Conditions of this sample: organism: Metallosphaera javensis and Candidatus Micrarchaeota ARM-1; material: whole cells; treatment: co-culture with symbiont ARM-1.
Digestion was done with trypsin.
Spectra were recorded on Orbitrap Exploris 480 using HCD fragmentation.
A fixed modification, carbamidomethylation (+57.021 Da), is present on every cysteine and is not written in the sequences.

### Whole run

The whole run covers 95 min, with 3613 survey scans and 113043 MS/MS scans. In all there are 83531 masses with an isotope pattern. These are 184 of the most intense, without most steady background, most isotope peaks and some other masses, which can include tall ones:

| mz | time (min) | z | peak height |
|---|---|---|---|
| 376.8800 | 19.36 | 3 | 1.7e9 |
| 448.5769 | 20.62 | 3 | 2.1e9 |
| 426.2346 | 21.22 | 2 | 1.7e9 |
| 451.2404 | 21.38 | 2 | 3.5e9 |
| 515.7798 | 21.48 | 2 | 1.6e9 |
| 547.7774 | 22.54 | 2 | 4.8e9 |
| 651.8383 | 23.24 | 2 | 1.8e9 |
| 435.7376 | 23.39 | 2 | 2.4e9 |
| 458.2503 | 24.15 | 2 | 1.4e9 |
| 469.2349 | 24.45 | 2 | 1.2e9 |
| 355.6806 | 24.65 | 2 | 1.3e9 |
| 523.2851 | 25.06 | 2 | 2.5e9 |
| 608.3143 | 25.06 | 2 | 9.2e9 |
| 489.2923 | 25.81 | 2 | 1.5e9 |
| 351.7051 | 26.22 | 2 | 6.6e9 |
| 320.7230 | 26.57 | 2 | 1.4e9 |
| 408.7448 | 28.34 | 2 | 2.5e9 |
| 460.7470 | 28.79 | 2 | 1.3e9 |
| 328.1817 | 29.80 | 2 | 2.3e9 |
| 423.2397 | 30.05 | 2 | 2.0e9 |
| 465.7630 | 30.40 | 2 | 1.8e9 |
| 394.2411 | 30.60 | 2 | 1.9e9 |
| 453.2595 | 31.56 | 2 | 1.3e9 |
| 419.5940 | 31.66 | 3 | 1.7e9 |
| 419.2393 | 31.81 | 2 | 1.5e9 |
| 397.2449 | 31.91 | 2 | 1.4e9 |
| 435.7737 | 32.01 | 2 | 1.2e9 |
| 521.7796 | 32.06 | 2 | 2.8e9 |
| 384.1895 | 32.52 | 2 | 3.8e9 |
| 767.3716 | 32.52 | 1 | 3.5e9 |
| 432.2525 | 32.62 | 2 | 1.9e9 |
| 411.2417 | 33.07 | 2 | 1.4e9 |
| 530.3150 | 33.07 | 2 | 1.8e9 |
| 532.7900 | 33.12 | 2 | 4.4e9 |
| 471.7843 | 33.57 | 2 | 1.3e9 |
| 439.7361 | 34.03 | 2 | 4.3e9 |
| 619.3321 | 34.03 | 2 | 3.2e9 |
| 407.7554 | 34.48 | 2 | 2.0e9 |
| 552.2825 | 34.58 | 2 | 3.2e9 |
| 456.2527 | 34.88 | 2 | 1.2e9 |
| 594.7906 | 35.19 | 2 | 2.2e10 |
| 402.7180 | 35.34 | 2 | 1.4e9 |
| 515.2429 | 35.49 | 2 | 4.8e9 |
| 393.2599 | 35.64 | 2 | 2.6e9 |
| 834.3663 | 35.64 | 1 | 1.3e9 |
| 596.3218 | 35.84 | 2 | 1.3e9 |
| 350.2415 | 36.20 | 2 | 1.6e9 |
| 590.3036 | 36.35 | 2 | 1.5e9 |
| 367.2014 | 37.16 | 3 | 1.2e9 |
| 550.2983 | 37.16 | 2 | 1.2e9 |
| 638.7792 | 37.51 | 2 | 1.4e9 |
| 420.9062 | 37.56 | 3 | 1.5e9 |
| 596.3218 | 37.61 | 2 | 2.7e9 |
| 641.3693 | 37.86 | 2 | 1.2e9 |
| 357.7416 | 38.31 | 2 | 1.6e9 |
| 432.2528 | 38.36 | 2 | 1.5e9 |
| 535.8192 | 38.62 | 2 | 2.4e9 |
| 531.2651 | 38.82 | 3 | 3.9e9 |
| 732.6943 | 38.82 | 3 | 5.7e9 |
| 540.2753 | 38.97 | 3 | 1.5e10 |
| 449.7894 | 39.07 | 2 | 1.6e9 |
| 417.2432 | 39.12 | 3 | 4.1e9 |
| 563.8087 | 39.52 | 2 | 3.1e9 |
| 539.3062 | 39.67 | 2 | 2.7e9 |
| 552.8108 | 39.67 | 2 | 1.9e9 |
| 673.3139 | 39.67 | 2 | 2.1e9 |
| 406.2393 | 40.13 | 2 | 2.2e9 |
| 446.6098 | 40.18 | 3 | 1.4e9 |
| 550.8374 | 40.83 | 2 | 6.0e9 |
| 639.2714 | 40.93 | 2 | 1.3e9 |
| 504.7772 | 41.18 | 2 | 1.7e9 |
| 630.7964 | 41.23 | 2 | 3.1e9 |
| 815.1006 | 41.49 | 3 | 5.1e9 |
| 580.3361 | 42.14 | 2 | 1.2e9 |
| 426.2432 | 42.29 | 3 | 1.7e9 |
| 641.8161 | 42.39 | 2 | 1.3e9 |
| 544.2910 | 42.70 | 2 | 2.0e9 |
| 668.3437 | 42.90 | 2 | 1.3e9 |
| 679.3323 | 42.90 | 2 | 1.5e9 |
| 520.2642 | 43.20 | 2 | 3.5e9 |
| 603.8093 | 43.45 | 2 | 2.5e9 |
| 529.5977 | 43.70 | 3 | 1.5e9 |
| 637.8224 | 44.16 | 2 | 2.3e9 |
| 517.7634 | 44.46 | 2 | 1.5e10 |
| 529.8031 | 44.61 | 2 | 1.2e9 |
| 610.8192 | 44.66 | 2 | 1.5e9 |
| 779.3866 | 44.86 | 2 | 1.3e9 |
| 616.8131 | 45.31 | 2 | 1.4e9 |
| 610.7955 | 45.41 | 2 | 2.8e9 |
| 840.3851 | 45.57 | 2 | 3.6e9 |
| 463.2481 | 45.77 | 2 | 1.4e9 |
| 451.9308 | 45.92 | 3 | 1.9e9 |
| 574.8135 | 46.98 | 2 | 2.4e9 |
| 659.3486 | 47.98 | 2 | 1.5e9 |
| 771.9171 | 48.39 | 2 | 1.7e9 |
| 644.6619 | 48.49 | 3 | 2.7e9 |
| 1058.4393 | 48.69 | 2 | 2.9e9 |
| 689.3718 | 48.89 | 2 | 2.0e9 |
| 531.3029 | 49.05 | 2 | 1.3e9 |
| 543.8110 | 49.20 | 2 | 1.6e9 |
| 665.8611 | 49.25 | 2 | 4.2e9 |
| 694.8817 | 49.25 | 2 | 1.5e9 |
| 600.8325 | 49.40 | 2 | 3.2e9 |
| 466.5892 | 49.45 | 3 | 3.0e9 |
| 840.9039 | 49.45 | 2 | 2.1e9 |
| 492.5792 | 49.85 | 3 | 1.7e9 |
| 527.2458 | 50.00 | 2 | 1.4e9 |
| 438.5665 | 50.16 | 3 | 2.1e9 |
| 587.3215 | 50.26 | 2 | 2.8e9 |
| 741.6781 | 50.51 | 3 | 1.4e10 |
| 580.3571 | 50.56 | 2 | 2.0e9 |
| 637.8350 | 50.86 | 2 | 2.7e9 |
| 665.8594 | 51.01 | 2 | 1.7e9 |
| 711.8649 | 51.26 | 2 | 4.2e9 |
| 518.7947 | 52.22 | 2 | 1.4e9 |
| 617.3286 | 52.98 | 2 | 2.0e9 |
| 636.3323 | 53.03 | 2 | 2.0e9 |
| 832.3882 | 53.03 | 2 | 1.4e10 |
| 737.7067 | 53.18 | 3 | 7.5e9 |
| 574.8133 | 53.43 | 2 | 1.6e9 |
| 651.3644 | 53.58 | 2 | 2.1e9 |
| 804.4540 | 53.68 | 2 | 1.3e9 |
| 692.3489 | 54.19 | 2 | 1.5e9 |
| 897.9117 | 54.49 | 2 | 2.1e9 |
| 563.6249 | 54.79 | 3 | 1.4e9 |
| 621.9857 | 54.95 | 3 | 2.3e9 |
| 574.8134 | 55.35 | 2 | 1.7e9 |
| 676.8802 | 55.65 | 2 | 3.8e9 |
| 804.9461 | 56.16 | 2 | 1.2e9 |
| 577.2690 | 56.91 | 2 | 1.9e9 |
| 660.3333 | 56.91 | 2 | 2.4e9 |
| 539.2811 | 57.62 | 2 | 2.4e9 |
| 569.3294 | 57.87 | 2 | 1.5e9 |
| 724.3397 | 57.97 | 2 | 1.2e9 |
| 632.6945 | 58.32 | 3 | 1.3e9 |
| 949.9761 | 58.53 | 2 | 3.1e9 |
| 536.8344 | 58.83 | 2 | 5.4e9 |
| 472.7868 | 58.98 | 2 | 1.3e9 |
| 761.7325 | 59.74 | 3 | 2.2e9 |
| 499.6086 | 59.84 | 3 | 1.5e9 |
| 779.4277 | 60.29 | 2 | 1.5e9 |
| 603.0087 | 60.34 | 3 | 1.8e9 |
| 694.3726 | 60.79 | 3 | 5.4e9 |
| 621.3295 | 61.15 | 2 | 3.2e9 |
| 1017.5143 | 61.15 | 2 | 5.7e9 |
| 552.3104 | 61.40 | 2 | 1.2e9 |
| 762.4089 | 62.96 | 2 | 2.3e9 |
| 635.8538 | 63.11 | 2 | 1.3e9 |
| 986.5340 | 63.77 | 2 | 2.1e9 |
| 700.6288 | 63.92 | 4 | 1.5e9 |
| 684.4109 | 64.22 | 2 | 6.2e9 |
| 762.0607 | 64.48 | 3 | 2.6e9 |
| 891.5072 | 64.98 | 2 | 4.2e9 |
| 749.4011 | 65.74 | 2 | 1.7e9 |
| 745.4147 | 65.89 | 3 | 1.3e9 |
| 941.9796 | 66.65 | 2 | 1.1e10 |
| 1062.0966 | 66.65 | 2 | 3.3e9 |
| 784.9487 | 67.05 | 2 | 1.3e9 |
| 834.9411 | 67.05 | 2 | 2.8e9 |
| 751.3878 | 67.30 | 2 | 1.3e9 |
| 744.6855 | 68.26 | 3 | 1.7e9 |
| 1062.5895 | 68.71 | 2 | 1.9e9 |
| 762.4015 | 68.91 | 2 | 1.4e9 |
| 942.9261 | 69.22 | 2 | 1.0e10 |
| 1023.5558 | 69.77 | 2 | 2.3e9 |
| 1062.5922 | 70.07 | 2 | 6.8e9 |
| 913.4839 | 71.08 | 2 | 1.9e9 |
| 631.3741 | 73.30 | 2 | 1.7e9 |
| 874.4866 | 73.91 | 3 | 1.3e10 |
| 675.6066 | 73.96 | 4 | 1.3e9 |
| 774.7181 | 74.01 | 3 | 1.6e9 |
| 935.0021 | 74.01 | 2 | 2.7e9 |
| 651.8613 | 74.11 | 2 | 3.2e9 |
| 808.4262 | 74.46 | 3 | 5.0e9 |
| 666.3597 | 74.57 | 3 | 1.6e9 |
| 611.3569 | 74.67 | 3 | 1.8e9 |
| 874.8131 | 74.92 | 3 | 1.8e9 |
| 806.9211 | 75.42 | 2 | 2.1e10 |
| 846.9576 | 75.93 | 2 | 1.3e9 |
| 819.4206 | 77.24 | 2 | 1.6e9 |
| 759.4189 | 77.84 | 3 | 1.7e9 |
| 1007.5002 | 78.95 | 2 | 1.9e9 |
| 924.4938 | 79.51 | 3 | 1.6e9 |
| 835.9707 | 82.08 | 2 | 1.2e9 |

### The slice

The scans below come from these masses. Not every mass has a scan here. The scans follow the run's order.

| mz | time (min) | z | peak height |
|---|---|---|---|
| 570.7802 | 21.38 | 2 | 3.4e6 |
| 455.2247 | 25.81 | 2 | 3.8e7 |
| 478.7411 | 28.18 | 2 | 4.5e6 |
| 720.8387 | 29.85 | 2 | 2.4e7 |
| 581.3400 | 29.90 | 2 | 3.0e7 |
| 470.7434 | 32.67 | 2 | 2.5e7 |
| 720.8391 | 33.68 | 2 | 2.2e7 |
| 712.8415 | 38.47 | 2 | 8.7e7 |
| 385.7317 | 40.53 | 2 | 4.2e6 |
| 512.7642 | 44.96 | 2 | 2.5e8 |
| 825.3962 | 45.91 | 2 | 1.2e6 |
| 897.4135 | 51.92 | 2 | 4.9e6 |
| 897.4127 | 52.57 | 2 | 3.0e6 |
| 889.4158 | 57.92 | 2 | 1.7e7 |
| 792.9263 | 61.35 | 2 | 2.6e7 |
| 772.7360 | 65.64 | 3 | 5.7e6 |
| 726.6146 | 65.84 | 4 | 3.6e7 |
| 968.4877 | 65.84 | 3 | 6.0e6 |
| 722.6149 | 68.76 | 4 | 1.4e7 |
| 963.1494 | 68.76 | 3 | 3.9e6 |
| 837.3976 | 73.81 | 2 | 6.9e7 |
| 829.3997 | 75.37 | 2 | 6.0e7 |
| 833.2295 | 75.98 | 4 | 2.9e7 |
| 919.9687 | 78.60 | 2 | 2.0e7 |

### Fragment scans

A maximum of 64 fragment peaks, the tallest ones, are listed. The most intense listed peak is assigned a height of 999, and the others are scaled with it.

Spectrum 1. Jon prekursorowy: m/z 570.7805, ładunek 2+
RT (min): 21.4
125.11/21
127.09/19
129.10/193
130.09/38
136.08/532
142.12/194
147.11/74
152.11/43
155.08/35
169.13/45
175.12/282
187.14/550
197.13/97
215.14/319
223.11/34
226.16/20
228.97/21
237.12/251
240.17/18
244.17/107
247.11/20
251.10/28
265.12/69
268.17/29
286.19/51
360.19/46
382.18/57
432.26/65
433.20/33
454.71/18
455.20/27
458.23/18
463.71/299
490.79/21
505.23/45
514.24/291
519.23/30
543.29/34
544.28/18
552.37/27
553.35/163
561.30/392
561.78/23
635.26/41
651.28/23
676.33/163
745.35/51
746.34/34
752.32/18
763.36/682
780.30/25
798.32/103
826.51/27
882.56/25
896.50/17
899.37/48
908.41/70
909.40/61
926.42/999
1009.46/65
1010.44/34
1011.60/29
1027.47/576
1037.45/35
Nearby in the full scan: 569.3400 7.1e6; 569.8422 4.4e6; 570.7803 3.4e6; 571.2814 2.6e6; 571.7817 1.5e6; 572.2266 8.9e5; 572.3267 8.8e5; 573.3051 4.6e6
Fragment matches: {"y_1 +K": 147.11, "y_3 +RE": 432.26, "y_4 +E": 561.30, "y_5 +D": 676.33, "y_6 +S": 763.36, "y_6 2+": 382.18, "y_7 +Y": 926.42, "y_7 2+": 463.71, "y_8 +T": 1027.47, "y_8 2+": 514.24, "b_2 +IT": 215.14, "y_1-H2O": 129.10, "y_1-NH3": 130.09, "y_4-H2O": 543.29, "y_4-NH3": 544.28, "y_6-H2O": 745.35, "y_6-NH3": 746.34, "y_7-H2O": 908.41, "y_7-NH3": 909.40, "y_7-H2O 2+": 454.71, "y_7-NH3 2+": 455.20, "y_8-H2O": 1009.46, "y_8-NH3": 1010.44, "y_8-H2O 2+": 505.23, "b_2-H2O": 197.13, "b_3-H2O": 360.19, "a_2": 187.14, "int(YS-CO)": 223.11, "int(TY-CO)": 237.12, "int(TY-H2O)": 247.11, "int(YS)": 251.10, "int(TY)": 265.12, "imm Y": 136.08}
First choice: ITYSDEREK
How sure: confident, 99%
Close rivals: none found

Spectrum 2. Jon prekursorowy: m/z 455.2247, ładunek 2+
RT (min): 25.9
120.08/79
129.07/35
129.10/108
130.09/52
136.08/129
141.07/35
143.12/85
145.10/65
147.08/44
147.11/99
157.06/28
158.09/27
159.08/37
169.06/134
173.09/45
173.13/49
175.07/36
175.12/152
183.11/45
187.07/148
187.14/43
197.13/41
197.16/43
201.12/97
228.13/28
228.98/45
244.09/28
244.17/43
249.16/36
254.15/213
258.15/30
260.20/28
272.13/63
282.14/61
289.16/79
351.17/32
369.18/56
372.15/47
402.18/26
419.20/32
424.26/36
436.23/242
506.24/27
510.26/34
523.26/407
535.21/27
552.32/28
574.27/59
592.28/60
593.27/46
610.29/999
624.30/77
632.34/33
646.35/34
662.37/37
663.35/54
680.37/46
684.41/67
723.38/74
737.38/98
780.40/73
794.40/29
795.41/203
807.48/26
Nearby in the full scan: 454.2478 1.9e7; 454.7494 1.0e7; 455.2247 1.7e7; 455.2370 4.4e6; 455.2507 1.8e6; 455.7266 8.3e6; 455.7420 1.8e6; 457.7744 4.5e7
Fragment matches: {"y_1 +R": 175.12, "y_2 +N": 289.16, "y_3 +F": 436.23, "y_4 +S": 523.26, "y_5 +S": 610.29, "y_6 +I": 723.38, "y_7 +G": 780.40, "b_2 +EG": 187.07, "y_1-NH3": 158.09, "y_2-NH3": 272.13, "y_3-NH3": 419.20, "y_4-NH3": 506.24, "y_5-H2O": 592.28, "y_5-NH3": 593.27, "b_2-H2O": 169.06, "b_3-H2O": 282.14, "b_4-H2O": 369.18, "a_2": 159.08, "int(SS-CO)": 147.08, "int(SS-H2O)": 157.06, "int(IS-CO)": 173.13, "int(SS)": 175.07, "int(IS-H2O)": 183.11, "int(IS)": 201.12, "int(GIS)": 258.15, "imm F": 120.08}
First choice: EGISSFNR
How sure: confident, 99%
Close rivals: none found

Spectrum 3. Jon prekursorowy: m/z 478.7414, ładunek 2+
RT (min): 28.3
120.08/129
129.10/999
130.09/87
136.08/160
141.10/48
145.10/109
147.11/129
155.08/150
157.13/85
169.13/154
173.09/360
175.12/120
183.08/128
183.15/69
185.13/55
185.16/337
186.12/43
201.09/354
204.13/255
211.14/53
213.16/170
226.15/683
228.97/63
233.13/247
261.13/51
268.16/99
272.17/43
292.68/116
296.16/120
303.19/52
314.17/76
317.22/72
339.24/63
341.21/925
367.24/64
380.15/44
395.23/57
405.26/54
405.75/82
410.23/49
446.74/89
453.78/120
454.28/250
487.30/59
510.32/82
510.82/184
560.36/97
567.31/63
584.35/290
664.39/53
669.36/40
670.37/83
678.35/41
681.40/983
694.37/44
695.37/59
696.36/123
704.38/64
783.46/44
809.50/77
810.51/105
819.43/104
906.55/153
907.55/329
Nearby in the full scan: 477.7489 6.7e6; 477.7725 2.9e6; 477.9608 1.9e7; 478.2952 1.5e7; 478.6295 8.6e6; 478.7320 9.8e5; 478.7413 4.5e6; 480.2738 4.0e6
Fragment matches: {"y_1 +K": 147.11, "y_2 +G": 204.13, "y_3 +I": 317.22, "y_5 +SY": 567.31, "y_6 +E": 696.36, "b_2 +M[+15.9949]I": 261.13, "y_1-H2O": 129.10, "y_1-NH3": 130.09, "y_2-H2O": 186.12, "y_6-H2O": 678.35, "a_2": 233.13, "parent-CH4SO 2+": 446.74, "imm Y": 136.08}
First choice: M[+15.9949]IESYIGK
How sure: fairly confident, 90%
Close rivals: none found
Probably mixed in: EAIVLPKPPSKPR, 3+, precursor 477.96. Ions: y_1 175.12, b_2 201.09, y_2 272.17, b_3 314.17, y_4 487.30, y_5 584.35, y_6 681.40, y_7 809.50, y_8 906.55

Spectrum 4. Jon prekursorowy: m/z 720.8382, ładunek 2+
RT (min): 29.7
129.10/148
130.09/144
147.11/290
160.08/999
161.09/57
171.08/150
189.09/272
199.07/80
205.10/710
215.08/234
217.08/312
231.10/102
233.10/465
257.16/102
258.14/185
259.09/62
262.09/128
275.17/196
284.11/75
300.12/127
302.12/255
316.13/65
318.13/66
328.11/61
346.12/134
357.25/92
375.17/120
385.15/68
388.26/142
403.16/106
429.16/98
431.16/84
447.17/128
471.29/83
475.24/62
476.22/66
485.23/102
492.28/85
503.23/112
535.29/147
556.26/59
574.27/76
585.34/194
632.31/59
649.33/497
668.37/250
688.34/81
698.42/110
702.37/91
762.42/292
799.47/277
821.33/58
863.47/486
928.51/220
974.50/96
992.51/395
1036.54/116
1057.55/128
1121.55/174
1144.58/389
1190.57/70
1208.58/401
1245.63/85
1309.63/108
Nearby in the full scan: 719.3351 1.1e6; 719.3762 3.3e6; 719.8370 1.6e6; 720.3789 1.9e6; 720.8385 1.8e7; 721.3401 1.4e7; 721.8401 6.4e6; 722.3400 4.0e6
Fragment matches: -
First choice: no confident match

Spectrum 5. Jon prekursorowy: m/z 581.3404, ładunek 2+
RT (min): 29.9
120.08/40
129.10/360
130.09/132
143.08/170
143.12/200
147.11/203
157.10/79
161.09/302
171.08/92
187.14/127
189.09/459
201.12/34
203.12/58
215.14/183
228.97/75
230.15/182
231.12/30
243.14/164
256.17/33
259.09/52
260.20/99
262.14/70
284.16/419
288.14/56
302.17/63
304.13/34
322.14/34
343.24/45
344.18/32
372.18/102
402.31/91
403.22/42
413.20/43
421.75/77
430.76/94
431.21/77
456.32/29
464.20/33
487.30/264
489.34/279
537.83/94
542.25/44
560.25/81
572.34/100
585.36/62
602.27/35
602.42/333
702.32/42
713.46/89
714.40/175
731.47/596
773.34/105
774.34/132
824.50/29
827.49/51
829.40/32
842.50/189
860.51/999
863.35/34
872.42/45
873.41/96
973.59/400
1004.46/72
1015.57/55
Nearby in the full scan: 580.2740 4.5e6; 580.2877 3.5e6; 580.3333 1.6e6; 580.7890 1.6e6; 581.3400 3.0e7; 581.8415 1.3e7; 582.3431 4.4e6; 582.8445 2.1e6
Fragment matches: {"y_1 +K": 147.11, "y_2 +I": 260.20, "y_3 +K[+14.0157]": 402.31, "y_4 +S": 489.34, "y_5 +I": 602.42, "y_6 +E": 731.47, "y_7 +E": 860.51, "y_7 2+": 430.76, "y_8 +I": 973.59, "y_8 2+": 487.30, "y_9 2+ +T": 537.83, "b_2 +ST": 189.09, "b_3 +I": 302.17, "b_5 +EE": 560.25, "b_9": 1015.57, "y_1-H2O": 129.10, "y_1-NH3": 130.09, "y_6-H2O": 713.46, "y_7-H2O": 842.50, "y_7-H2O 2+": 421.75, "b_2-H2O": 171.08, "b_3-H2O": 284.16, "b_4-H2O": 413.20, "b_5-H2O": 542.25, "a_2": 161.09, "parent-H2O 2+": 572.34, "int(TI-CO)": 187.14, "int(IS)": 201.12, "int(TI)": 215.14, "int(SK[+14.0157])": 230.15, "int(EE)": 259.09, "int(TIE)": 344.18, "int(IEE)": 372.18, "int(ISK[+14.0157]I)": 456.32}
First choice: STIEEISK[+14.0157]IK
How sure: fairly confident, 90%
Close rivals: none found

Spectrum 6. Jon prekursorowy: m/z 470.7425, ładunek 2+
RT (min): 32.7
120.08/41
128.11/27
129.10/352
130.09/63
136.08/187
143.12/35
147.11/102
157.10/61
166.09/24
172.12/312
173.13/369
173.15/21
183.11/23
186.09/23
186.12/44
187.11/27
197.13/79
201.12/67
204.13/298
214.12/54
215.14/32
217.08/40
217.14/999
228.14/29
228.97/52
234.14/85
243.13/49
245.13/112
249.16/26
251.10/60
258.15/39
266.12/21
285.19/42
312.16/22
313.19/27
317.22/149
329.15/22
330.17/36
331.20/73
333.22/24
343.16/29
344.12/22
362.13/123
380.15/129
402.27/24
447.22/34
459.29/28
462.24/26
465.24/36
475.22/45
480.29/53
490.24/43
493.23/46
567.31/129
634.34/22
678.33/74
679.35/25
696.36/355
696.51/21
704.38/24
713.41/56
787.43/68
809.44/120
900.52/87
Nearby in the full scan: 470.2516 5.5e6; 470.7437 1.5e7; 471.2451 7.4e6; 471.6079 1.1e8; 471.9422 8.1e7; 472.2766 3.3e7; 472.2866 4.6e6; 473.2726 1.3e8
Against scan 3, the neutral mass is about 16.00 Da lighter. Recurring here: scan 3's y_1, y_2, y_3, y_5 and y_6. Moved by the same mass: that scan's b_2 to 245.13.
Fragment matches: {"y_1 +K": 147.11, "y_2 +G": 204.13, "y_3 +I": 317.22, "y_5 +SY": 567.31, "y_6 +E": 696.36, "y_7 +I": 809.44, "b_2 +MI": 245.13, "y_1-H2O": 129.10, "y_1-NH3": 130.09, "y_2-H2O": 186.12, "y_2-NH3": 187.11, "a_2": 217.14, "int(IE-CO)": 215.14, "int(ES)": 217.08, "int(IE)": 243.13, "int(SY)": 251.10, "int(IES-H2O)": 312.16, "int(IES)": 330.17, "int(ESY-H2O)": 362.13, "int(ESY)": 380.15, "int(IESY)": 493.23, "imm Y": 136.08}
First choice: MIESYIGK
How sure: confident, 99%
Close rivals: none found
Probably mixed in: TVGVGVINDVKPSK, 3+, precursor 471.61. Ions: b_2 201.12, y_2 234.14, b_3 258.15, y_3 331.20, y_4 459.29, y_7 787.43, y_8 900.52

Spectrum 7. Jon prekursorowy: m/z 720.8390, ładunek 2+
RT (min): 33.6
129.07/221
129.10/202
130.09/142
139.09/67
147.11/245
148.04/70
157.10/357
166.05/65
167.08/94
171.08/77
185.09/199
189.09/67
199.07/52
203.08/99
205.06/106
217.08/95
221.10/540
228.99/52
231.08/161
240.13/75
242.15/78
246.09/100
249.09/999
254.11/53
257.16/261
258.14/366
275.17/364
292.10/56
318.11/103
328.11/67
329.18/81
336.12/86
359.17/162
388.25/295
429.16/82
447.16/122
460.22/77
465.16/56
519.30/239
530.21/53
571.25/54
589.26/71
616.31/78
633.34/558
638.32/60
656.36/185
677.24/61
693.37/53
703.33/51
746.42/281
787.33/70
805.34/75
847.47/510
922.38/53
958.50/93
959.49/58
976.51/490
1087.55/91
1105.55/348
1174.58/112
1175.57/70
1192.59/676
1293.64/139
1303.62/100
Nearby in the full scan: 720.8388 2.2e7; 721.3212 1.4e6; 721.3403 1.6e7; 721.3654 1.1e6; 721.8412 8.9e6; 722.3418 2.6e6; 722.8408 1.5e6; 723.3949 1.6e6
Fragment matches: -
First choice: unknown

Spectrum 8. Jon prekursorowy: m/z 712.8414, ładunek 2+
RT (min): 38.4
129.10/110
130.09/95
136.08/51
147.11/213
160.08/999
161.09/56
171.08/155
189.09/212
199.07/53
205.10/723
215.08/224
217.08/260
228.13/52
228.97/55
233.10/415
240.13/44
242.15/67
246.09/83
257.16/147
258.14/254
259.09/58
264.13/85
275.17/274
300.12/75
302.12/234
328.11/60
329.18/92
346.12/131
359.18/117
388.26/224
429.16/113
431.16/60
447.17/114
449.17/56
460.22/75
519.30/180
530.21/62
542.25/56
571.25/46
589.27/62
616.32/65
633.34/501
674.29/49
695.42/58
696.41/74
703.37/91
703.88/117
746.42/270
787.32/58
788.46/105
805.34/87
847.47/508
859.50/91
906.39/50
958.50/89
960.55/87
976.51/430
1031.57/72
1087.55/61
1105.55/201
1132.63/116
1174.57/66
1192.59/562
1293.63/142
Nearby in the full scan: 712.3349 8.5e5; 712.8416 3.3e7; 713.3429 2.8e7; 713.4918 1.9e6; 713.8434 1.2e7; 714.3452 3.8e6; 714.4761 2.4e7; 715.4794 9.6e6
Fragment matches: -
First choice: unknown

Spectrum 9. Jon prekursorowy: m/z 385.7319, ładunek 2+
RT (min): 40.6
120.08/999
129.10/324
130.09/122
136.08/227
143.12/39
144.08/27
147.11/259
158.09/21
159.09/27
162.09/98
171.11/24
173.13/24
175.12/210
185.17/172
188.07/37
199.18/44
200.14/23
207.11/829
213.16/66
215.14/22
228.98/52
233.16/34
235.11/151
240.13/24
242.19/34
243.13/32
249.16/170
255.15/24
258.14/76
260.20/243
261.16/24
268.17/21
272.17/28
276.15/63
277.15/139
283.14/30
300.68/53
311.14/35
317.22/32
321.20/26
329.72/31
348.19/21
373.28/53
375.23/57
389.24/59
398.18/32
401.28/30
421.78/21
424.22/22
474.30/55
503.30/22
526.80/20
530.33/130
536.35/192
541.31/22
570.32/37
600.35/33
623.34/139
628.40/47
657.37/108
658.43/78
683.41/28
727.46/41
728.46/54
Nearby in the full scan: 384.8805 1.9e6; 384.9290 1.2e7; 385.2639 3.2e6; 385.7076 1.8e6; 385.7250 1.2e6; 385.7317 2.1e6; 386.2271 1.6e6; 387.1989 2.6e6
Fragment matches: {"y_1 +K": 147.11, "y_2 +L": 260.20, "y_3 +G": 317.22, "y_4 +W": 503.30, "y_5 +P": 600.35, "y_5 2+": 300.68, "b_2 +VA": 171.11, "b_3 +P": 268.17, "y_1-H2O": 129.10, "y_1-NH3": 130.09, "y_2-H2O": 242.19, "a_2": 143.12, "imm W": 159.09}
First choice: VAPWGLK
How sure: leaning, 75%
Close rivals: none found

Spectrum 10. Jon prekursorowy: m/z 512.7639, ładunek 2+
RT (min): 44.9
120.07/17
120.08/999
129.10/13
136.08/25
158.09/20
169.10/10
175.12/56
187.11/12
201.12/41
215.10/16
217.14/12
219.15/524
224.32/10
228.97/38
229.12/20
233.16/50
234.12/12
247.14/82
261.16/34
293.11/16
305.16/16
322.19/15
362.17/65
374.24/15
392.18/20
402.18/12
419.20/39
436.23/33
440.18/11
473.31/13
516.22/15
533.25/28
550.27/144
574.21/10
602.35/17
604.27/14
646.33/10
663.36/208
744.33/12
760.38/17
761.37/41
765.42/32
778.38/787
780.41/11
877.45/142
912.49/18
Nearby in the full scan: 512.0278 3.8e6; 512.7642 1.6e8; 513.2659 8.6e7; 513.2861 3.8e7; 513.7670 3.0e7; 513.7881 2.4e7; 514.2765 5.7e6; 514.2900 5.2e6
Fragment matches: {"y_1 +R": 175.12, "y_2 +F": 322.19, "y_3 +N": 436.23, "y_4 +N": 550.27, "y_5 +I": 663.36, "y_6 +D": 778.38, "y_7 +V": 877.45, "b_2 +FV": 247.14, "b_3 +D": 362.17, "y_1-NH3": 158.09, "y_2-NH3": 305.16, "y_3-NH3": 419.20, "y_4-NH3": 533.25, "y_5-NH3": 646.33, "y_6-H2O": 760.38, "a_2": 219.15, "int(VD-CO)": 187.11, "int(DI-CO)": 201.12, "int(VD)": 215.10, "int(DI)": 229.12, "imm F": 120.08}
First choice: FVDINNFR
How sure: confident, 99%
Close rivals: none found

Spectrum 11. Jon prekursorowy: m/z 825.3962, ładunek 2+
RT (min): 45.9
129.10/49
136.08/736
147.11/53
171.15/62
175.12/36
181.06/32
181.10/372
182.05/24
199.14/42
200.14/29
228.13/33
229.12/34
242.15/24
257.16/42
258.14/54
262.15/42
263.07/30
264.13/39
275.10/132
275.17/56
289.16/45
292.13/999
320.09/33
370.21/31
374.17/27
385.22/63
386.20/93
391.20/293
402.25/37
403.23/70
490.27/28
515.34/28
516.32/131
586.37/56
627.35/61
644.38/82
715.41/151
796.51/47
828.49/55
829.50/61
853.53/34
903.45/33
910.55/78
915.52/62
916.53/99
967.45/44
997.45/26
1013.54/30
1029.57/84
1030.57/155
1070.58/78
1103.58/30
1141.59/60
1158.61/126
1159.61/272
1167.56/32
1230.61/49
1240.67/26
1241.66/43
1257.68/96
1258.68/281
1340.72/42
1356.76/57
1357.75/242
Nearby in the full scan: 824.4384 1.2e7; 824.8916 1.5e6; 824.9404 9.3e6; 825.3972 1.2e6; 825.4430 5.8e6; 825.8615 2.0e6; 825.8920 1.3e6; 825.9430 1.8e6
Fragment matches: {"y_1 +R": 175.12, "y_2 +N": 289.16, "y_3 +I": 402.25, "y_5 +AL": 586.37, "y_7 +PI": 796.51, "y_8 +G": 853.53, "y_9 +G": 910.55, "y_10 +C": 1070.58, "y_11 +C": 1230.61, "y_3-NH3": 385.22}
First choice: ETSTCCGGPIALINR picked at isotope +1
How sure: fairly confident, 90%
Close rivals: none found

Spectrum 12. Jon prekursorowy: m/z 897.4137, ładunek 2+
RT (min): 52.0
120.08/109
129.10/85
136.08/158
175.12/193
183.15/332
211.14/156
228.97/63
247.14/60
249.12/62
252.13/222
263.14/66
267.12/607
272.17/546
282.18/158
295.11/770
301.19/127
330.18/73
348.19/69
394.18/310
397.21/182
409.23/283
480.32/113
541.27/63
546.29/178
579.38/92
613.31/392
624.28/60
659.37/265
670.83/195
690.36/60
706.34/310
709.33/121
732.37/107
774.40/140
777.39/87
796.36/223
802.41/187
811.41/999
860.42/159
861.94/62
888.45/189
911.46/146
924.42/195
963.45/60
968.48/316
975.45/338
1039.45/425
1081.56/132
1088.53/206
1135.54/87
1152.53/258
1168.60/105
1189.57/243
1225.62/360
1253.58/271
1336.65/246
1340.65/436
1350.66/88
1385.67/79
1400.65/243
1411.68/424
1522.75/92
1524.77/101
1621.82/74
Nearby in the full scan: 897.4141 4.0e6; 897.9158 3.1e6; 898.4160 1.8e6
Fragment matches: {"y_1 +R": 175.12, "y_6": 709.33, "y_7 +S": 796.36, "y_8 +Q": 924.42, "y_9 +D": 1039.45, "y_10 +I": 1152.53, "y_11 +T": 1253.58, "y_12 +F": 1400.65, "b_2 +MY": 295.11, "b_3 +V": 394.18, "y_7-CH4SO": 732.37, "y_8-CH4SO": 860.42, "y_9-CH4SO": 975.45, "y_10-CH4SO": 1088.53, "y_11-CH4SO": 1189.57, "y_12-CH4SO": 1336.65, "b_5-H2O": 624.28, "a_2": 267.12, "int(VFT-H2O)": 330.18, "int(VFT)": 348.19, "imm F": 120.08, "imm Y": 136.08}
First choice: MYVFTIDQSSSNM[+15.9949]VR
How sure: confident, 99%
Close rivals: none found

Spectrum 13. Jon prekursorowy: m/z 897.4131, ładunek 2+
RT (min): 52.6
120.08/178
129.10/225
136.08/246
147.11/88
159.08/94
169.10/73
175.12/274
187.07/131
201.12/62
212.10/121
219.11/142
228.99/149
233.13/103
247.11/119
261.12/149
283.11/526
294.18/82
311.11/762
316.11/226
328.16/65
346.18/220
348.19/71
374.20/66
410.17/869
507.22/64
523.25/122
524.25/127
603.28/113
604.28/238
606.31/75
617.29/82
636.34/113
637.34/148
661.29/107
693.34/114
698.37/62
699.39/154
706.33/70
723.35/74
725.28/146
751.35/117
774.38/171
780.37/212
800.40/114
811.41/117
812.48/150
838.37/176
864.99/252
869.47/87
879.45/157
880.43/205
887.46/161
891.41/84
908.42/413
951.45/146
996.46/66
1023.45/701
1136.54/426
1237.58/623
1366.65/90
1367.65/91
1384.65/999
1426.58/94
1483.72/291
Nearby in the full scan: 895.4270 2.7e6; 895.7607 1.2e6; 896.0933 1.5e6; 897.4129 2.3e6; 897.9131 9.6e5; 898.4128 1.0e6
Fragment matches: {"y_1 +R": 175.12, "y_5": 606.31, "y_6 +S": 693.34, "y_7 +S": 780.37, "y_8 +Q": 908.42, "y_9 +D": 1023.45, "y_10 +I": 1136.54, "y_11 +T": 1237.58, "y_12 +F": 1384.65, "y_13 +V": 1483.72, "b_2 +M[+15.9949]Y": 311.11, "b_3 +V": 410.17, "y_8-NH3": 891.41, "y_12-H2O": 1366.65, "b_2-CH4SO": 247.11, "b_3-CH4SO": 346.18, "b_8-H2O": 996.46, "a_2": 283.11, "int(VFT)": 348.19, "imm F": 120.08, "imm Y": 136.08, "y_12-H2O iso1": 1367.65}
First choice: M[+15.9949]YVFTIDQSSSNMVR
How sure: confident, 99%
Close rivals: none found

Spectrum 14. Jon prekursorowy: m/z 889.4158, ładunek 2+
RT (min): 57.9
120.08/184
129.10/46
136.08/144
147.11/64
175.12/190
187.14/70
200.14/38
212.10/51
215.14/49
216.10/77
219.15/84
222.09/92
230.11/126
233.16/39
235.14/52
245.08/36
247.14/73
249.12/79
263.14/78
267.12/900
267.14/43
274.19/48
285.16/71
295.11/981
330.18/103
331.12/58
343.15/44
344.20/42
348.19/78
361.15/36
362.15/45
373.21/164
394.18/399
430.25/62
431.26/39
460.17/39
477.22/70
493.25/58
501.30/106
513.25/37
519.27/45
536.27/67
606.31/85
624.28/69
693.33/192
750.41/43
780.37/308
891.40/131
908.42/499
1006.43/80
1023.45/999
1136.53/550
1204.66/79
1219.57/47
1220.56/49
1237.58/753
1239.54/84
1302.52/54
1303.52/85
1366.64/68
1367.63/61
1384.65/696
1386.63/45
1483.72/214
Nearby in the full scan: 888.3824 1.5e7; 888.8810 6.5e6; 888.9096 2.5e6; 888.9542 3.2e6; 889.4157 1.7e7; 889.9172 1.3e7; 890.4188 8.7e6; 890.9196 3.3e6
Against scan 13, this peptide measures about 15.99 Da lighter. Shared peaks include that scan's y_6, y_7, y_8, y_9, y_10, y_11, y_12 and y_13. Moved by the same mass: scan 13's b_2 to 295.11, b_3 to 394.18.
Fragment matches: {"y_1 +R": 175.12, "y_2 +V": 274.19, "y_4 +NM": 519.27, "y_5 +S": 606.31, "y_6 +S": 693.33, "y_7 +S": 780.37, "y_8 +Q": 908.42, "y_9 +D": 1023.45, "y_10 +I": 1136.53, "y_11 +T": 1237.58, "y_12 +F": 1384.65, "y_13 +V": 1483.72, "b_2 +MY": 295.11, "b_3 +V": 394.18, "y_8-NH3": 891.40, "y_9-NH3": 1006.43, "y_11-H2O": 1219.57, "y_11-NH3": 1220.56, "y_12-H2O": 1366.64, "y_12-NH3": 1367.63, "b_5-H2O": 624.28, "a_2": 267.12, "int(TI-CO)": 187.14, "int(TI)": 215.14, "int(QS)": 216.10, "int(VF-CO)": 219.15, "int(YV-CO)": 235.14, "int(VF)": 247.14, "int(FT)": 249.12, "int(YV)": 263.14, "int(VFT-H2O)": 330.18, "int(DQS)": 331.12, "int(VFT)": 348.19, "imm F": 120.08, "imm Y": 136.08}
First choice: MYVFTIDQSSSNMVR
How sure: confident, 99%
Close rivals: none found

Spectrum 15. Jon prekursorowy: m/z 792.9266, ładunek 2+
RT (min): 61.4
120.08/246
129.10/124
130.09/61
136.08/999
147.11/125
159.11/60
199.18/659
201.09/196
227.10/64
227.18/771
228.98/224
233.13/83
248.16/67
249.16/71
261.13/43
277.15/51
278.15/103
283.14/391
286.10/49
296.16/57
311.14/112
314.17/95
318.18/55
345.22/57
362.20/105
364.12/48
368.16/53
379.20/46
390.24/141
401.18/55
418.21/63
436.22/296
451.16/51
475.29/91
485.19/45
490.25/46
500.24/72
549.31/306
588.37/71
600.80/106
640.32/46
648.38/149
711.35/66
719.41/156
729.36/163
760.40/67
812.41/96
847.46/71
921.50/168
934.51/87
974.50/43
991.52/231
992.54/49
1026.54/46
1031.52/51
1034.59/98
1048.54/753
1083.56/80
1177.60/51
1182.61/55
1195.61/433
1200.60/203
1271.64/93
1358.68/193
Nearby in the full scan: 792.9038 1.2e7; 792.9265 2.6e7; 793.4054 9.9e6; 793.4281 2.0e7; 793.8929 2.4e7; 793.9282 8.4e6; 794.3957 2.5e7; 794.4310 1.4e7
Fragment matches: {"y_1 +K": 147.11, "y_2 +M": 278.15, "y_3 +T": 379.20, "y_4 +G": 436.22, "y_5 +I": 549.31, "y_6 +V": 648.38, "y_7 +A": 719.41, "y_9 +SQ": 934.51, "y_10 +G": 991.52, "y_11 +G": 1048.54, "y_12 +F": 1195.61, "y_13 +Y": 1358.68, "b_2 +LL": 227.18, "b_3 +Y": 390.24, "y_1-H2O": 129.10, "y_1-NH3": 130.09, "y_2-NH3": 261.13, "y_4-H2O": 418.21, "y_10-NH3": 974.50, "y_11-NH3": 1031.52, "y_12-H2O": 1177.60, "a_2": 199.18, "int(LY-CO)": 249.16, "int(LY)": 277.15, "int(YF-CO)": 283.14, "int(YF)": 311.14, "int(YFG)": 368.16, "imm F": 120.08, "imm Y": 136.08}
First choice: LLYFGGSQAVIGTMK
How sure: confident, 99%
Close rivals: none found

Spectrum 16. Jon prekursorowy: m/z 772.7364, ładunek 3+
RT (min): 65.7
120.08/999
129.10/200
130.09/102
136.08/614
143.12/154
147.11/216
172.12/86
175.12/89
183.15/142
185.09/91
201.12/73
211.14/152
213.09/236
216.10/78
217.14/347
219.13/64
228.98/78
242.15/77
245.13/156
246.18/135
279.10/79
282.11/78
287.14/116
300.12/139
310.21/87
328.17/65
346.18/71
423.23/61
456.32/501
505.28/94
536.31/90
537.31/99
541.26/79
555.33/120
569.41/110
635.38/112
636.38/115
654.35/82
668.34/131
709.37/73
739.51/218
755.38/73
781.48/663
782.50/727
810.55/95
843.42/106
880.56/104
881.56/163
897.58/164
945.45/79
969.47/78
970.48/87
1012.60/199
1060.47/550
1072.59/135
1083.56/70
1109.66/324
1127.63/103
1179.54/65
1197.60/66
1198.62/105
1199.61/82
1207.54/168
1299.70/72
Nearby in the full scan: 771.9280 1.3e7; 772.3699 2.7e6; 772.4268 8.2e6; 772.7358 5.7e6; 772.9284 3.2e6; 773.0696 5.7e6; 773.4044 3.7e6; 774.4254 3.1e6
Fragment matches: {"y_1 +K": 147.11, "y_2 +V": 246.18, "y_4 +PL": 456.32, "y_5 +L": 569.41, "y_7 +GL": 739.51, "y_8 +A": 810.55, "y_9 +S": 897.58, "y_10 +D": 1012.60, "y_11 +P": 1109.66, "y_11 2+": 555.33, "b_5": 505.28, "b_6 +Y": 668.34, "b_8 +NY": 945.45, "b_9 +D": 1060.47, "b_10 +F": 1207.54, "y_1-H2O": 129.10, "y_1-NH3": 130.09, "y_9-NH3": 880.56, "a_10": 1179.54, "int(LP-CO)": 183.15, "int(PD-CO)": 185.09, "int(LP)": 211.14, "int(PD)": 213.09, "int(SAG)": 216.10, "int(AGL)": 242.15, "int(YD)": 279.10, "int(PDS-H2O)": 282.11, "int(PDS)": 300.12, "int(PLV)": 310.21, "int(PDSAGL)": 541.26, "imm F": 120.08, "imm Y": 136.08}
First choice: FSK[+14.0157]GAYNYDFPDSAGLLPLVK
How sure: leaning, 80%
Close rivals: none found

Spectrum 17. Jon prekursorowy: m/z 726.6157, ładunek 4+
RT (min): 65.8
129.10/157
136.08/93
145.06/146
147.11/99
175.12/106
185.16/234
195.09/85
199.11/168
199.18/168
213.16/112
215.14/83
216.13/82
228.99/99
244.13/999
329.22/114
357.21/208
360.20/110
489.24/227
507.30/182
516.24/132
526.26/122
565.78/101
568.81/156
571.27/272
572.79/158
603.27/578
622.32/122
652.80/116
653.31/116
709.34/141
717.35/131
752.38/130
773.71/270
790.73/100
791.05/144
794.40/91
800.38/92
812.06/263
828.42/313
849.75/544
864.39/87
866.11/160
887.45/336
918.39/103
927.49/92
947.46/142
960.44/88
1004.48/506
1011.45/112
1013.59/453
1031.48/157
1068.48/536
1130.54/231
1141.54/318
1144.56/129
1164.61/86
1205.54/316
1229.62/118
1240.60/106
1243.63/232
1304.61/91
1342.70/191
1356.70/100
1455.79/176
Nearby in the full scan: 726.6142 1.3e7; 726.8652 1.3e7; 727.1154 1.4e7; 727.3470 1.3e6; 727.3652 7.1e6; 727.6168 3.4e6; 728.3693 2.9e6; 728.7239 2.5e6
Fragment matches: {"y_1 +R": 175.12, "y_3 +QG": 360.20, "y_4 +E": 489.24, "y_6 +LD": 717.35, "y_7 +M[+15.9949]": 864.39, "y_8 +F": 1011.45, "y_9 +G": 1068.48, "y_10 +H": 1205.54, "y_10 2+": 603.27, "y_11 +V": 1304.61, "y_11 2+": 652.80, "y_12 2+ +L": 709.34, "y_14 2+ +AV": 794.40, "y_20 3+": 773.71, "y_21 3+ +D": 812.06, "y_22 3+ +L": 849.75, "y_23 3+ +I": 887.45, "b_2 +SG": 145.06, "b_3 +V": 244.13, "b_4 +I": 357.21, "b_9": 927.49, "y_8-CH4SO": 947.46, "y_9-CH4SO": 1004.48, "y_10-CH4SO": 1141.54, "y_10-CH4SO 2+": 571.27, "y_11-CH4SO": 1240.60, "a_3": 216.13, "a_4": 329.22, "int(VI-CO)": 185.16, "int(HG)": 195.09, "int(VI)": 213.16, "imm Y": 136.08, "y_11 2+ iso1": 653.31}
First choice: SGVILDDRAPYEAVLVHGFM[+15.9949]LDEQGR
How sure: confident, 99%
Close rivals: none found

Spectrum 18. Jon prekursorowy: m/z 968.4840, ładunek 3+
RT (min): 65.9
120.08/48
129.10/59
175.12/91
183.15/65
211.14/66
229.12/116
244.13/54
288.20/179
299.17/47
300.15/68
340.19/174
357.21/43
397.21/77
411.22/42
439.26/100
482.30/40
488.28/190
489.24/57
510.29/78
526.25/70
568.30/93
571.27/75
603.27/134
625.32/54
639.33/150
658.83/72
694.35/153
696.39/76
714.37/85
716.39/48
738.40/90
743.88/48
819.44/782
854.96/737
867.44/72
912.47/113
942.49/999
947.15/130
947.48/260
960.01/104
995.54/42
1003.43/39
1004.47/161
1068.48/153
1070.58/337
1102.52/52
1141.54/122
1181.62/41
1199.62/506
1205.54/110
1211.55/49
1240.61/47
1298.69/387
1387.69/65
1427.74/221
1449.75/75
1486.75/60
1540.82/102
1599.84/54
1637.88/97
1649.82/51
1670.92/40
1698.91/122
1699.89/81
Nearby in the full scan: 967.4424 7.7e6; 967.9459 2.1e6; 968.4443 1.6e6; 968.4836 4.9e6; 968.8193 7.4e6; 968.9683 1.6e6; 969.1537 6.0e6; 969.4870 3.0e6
The same neutral mass as scan 17, in a different charge state and at about the same time. The peaks in common include that scan's b_3, b_4, y_1, y_4, y_9, y_10 and y_10 2+.
Fragment matches: {"y_1 +R": 175.12, "y_4 +EQG": 489.24, "y_9": 1068.48, "y_10 +H": 1205.54, "y_10 2+": 603.27, "b_3 +SGV": 244.13, "b_4 +I": 357.21, "b_12 2+": 658.83, "b_13 +A": 1387.69, "b_13 2+": 694.35, "b_14 +V": 1486.75, "b_14 2+": 743.88, "b_15 +L": 1599.84, "b_16 +V": 1698.91, "y_10-CH4SO": 1141.54, "y_10-CH4SO 2+": 571.27, "y_11-CH4SO": 1240.61, "a_16": 1670.92, "parent-CH4SO 3+": 947.15, "imm F": 120.08, "parent-CH4SO 3+ iso1": 947.48}
First choice: SGVILDDRAPYEAVLVHGFM[+15.9949]LDEQGR
How sure: fairly confident, 90%
Close rivals: none found

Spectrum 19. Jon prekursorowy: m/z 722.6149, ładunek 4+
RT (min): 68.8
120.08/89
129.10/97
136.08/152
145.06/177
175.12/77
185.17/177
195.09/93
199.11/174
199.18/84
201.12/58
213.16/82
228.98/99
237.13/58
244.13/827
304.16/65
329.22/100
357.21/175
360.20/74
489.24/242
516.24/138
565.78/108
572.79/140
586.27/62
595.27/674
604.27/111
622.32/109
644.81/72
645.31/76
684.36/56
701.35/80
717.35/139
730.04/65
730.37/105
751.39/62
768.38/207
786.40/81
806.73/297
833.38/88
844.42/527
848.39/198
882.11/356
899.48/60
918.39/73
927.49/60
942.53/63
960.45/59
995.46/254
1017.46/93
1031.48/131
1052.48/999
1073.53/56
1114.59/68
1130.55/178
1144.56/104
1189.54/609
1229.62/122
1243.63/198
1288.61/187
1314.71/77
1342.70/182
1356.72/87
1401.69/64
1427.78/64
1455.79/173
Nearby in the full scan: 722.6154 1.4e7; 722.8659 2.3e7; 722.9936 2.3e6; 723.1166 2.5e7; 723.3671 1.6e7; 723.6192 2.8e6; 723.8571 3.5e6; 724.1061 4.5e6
Against scan 18, the neutral mass is about 16.00 Da lighter. Recurring here: scan 18's b_3, b_4, y_1 and y_4. Moved by the same mass, divided by the ion's charge: that scan's y_9 to 1052.48, y_10 to 1189.54, y_10 2+ to 595.27.
Fragment matches: {"y_1 +R": 175.12, "y_3 +QG": 360.20, "y_4 +E": 489.24, "y_5 +D": 604.27, "y_6 +L": 717.35, "y_7 +M": 848.39, "y_8 +F": 995.46, "y_9 +G": 1052.48, "y_10 +H": 1189.54, "y_10 2+": 595.27, "y_11 +V": 1288.61, "y_11 2+": 644.81, "y_12 +L": 1401.69, "y_12 2+": 701.35, "y_14 2+ +AV": 786.40, "y_19 3+": 730.04, "y_20 3+ +D": 768.38, "y_21 3+ +D": 806.73, "y_22 3+ +L": 844.42, "y_23 3+ +I": 882.11, "b_2 +SG": 145.06, "b_3 +V": 244.13, "b_4 +I": 357.21, "b_9": 927.49, "a_4": 329.22, "int(VI-CO)": 185.17, "int(HG)": 195.09, "int(VI)": 213.16, "int(VH)": 237.13, "imm F": 120.08, "imm Y": 136.08, "y_11 2+ iso1": 645.31, "y_19 3+ iso1": 730.37}
First choice: SGVILDDRAPYEAVLVHGFMLDEQGR
How sure: confident, 99%
Close rivals: none found

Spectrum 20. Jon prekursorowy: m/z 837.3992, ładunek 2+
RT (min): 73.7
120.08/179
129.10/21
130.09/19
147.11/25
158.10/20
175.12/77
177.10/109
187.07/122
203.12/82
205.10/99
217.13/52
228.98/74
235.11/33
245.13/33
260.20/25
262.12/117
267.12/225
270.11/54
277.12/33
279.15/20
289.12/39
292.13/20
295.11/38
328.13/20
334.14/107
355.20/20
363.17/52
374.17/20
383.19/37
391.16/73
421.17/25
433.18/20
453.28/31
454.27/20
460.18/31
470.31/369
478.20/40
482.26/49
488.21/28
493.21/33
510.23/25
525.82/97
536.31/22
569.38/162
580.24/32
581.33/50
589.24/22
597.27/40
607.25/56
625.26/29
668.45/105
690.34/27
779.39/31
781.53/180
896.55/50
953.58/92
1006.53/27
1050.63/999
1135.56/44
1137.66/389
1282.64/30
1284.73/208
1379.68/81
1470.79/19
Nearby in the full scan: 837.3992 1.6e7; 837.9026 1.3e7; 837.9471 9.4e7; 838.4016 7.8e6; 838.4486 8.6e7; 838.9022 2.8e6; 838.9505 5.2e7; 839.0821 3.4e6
Fragment matches: {"y_1 +K": 147.11, "y_2 +I": 260.20, "y_4 +FE": 536.31, "y_6 +QD": 779.39, "y_8 +NL": 1006.53, "y_9 +E": 1135.56, "y_10 +F": 1282.64, "y_11 +P": 1379.68, "y_11 2+": 690.34, "b_2 +M[+15.9949]F": 295.11, "y_1-H2O": 129.10, "y_1-NH3": 130.09, "a_2": 267.12, "imm F": 120.08}
First choice: M[+15.9949]FPFENLQDFEIK
How sure: fairly confident, 90%
Close rivals: none found

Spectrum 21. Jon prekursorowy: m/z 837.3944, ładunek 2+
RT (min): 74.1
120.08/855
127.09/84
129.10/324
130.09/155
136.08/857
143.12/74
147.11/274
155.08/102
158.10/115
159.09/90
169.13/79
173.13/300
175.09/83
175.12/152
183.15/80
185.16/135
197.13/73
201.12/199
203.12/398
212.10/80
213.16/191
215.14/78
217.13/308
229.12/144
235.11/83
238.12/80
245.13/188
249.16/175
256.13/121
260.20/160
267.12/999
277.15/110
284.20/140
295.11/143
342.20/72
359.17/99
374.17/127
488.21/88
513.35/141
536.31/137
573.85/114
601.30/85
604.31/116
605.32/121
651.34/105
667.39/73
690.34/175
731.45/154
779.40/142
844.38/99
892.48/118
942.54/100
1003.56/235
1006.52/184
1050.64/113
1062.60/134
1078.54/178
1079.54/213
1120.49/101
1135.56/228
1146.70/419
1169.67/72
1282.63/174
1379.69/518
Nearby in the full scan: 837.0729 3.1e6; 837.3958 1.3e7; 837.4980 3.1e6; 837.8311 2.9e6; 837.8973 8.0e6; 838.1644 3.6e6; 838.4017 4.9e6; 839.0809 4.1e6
Same precursor as scan 20 and at about the same time. Shared peaks include that scan's y_2, y_4, y_6, y_8, y_9, y_10, y_11 and y_11 2+.
Fragment matches: {"y_1 +K": 147.11, "y_2 +I": 260.20, "y_4 +FE": 536.31, "y_5 +D": 651.34, "y_6 +Q": 779.40, "y_7 +L": 892.48, "y_8 +N": 1006.52, "y_9 +E": 1135.56, "y_10 +F": 1282.63, "y_11 +P": 1379.69, "y_11 2+": 690.34, "b_2 +M[+15.9949]F": 295.11, "y_1-H2O": 129.10, "y_1-NH3": 130.09, "a_2": 267.12, "int(PFE)": 374.17, "int(PFEN)": 488.21, "int(PFENL)": 601.30, "imm F": 120.08}
First choice: M[+15.9949]FPFENLQDFEIK
How sure: confident, 99%
Close rivals: none found

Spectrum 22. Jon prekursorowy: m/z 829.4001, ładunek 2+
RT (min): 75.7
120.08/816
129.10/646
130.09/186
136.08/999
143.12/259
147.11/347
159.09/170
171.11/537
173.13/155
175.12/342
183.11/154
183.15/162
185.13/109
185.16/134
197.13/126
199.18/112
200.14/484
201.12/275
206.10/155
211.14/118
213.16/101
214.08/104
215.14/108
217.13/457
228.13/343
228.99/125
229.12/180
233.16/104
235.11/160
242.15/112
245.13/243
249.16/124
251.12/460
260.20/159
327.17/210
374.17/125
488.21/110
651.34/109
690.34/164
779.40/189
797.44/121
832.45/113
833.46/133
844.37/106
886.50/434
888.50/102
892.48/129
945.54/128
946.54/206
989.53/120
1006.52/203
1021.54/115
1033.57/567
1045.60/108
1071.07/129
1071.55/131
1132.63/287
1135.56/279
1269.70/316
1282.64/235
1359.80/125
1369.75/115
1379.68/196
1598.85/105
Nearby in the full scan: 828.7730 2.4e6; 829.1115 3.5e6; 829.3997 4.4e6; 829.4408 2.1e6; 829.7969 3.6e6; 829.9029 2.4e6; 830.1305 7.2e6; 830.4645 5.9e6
Against scan 21, the neutral mass is about 15.99 Da lighter. Shared peaks include that scan's y_5, y_6, y_7, y_8, y_9, y_10, y_11 and y_11 2+.
Fragment matches: {"y_1 +K": 147.11, "y_2 +I": 260.20, "y_5 +DFE": 651.34, "y_6 +Q": 779.40, "y_7 +L": 892.48, "y_8 +N": 1006.52, "y_9 +E": 1135.56, "y_10 +F": 1282.64, "y_11 +P": 1379.68, "y_11 2+": 690.34, "y_1-H2O": 129.10, "y_1-NH3": 130.09, "a_2": 251.12, "int(PFE)": 374.17, "int(PFEN)": 488.21, "imm F": 120.08}
First choice: MFPFENLQDFEIK
How sure: confident, 99%
Close rivals: none found

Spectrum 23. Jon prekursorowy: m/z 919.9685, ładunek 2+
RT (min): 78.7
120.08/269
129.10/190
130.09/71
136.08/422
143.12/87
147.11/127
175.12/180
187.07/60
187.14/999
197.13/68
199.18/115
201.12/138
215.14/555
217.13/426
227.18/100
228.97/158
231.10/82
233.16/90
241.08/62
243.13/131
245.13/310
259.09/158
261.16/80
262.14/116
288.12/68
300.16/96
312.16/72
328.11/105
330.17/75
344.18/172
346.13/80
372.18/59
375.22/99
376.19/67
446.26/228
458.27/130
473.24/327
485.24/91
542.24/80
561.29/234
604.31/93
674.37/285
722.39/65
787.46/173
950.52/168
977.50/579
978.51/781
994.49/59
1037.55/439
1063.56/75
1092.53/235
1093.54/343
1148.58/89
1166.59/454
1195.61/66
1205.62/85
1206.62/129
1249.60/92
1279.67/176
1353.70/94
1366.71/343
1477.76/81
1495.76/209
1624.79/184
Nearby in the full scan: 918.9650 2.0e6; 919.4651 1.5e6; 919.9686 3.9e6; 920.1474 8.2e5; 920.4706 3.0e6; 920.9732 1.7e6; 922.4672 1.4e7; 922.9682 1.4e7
Fragment matches: {"y_1 +K": 147.11, "y_2 +D": 262.14, "y_3 +L": 375.22, "y_4 +A": 446.26, "y_5 +D": 561.29, "y_6 +L": 674.37, "y_7 +I": 787.46, "y_8 +Y": 950.52, "y_9 +S": 1037.55, "y_10 +E": 1166.59, "y_11 +L": 1279.67, "y_12 +S": 1366.71, "y_13 +E": 1495.76, "y_14 +E": 1624.79, "b_2 +TL": 215.14, "b_3 +E": 344.18, "y_1-H2O": 129.10, "y_1-NH3": 130.09, "y_10-H2O": 1148.58, "y_13-H2O": 1477.76, "b_2-H2O": 197.13, "b_5-H2O": 542.24, "a_2": 187.14, "int(DA)": 187.07, "int(IL-CO)": 199.18, "int(SL)": 201.12, "int(IL)": 227.18, "int(EE-CO)": 231.10, "int(EE-H2O)": 241.08, "int(LE)": 243.13, "int(EE)": 259.09, "int(LDA)": 300.16, "int(ESL-H2O)": 312.16, "int(EES-H2O)": 328.11, "int(ESL)": 330.17, "int(EES)": 346.13, "int(LEE)": 372.18, "imm Y": 136.08}
First choice: TLEESLESYILDALDK
How sure: confident, 99%
Close rivals: none found

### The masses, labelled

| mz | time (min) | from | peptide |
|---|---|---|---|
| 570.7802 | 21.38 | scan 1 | ITYSDEREK |
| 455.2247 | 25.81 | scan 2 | EGISSFNR |
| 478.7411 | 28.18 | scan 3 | M[+15.9949]IESYIGK |
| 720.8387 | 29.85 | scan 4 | unassigned |
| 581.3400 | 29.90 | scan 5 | STIEEISK[+14.0157]IK |
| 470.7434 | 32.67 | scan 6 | MIESYIGK |
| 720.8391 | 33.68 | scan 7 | unassigned |
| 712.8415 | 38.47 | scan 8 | unassigned |
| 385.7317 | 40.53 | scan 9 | VAPWGLK (uncertain) |
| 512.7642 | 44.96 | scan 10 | FVDINNFR |
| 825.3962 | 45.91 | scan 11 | ETSTCCGGPIALINR picked at isotope +1 |
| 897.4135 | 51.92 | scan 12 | MYVFTIDQSSSNM[+15.9949]VR |
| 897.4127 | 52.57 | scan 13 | M[+15.9949]YVFTIDQSSSNMVR |
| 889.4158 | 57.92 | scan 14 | MYVFTIDQSSSNMVR |
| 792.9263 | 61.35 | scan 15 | LLYFGGSQAVIGTMK |
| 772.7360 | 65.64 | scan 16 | FSK[+14.0157]GAYNYDFPDSAGLLPLVK (uncertain) |
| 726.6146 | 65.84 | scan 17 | SGVILDDRAPYEAVLVHGFM[+15.9949]LDEQGR |
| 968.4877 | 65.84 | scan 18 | SGVILDDRAPYEAVLVHGFM[+15.9949]LDEQGR |
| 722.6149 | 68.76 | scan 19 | SGVILDDRAPYEAVLVHGFMLDEQGR |
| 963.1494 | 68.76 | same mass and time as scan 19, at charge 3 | SGVILDDRAPYEAVLVHGFMLDEQGR |
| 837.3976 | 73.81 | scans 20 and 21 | M[+15.9949]FPFENLQDFEIK |
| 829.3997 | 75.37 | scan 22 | MFPFENLQDFEIK |
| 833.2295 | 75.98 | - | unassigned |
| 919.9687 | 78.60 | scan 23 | TLEESLESYILDALDK |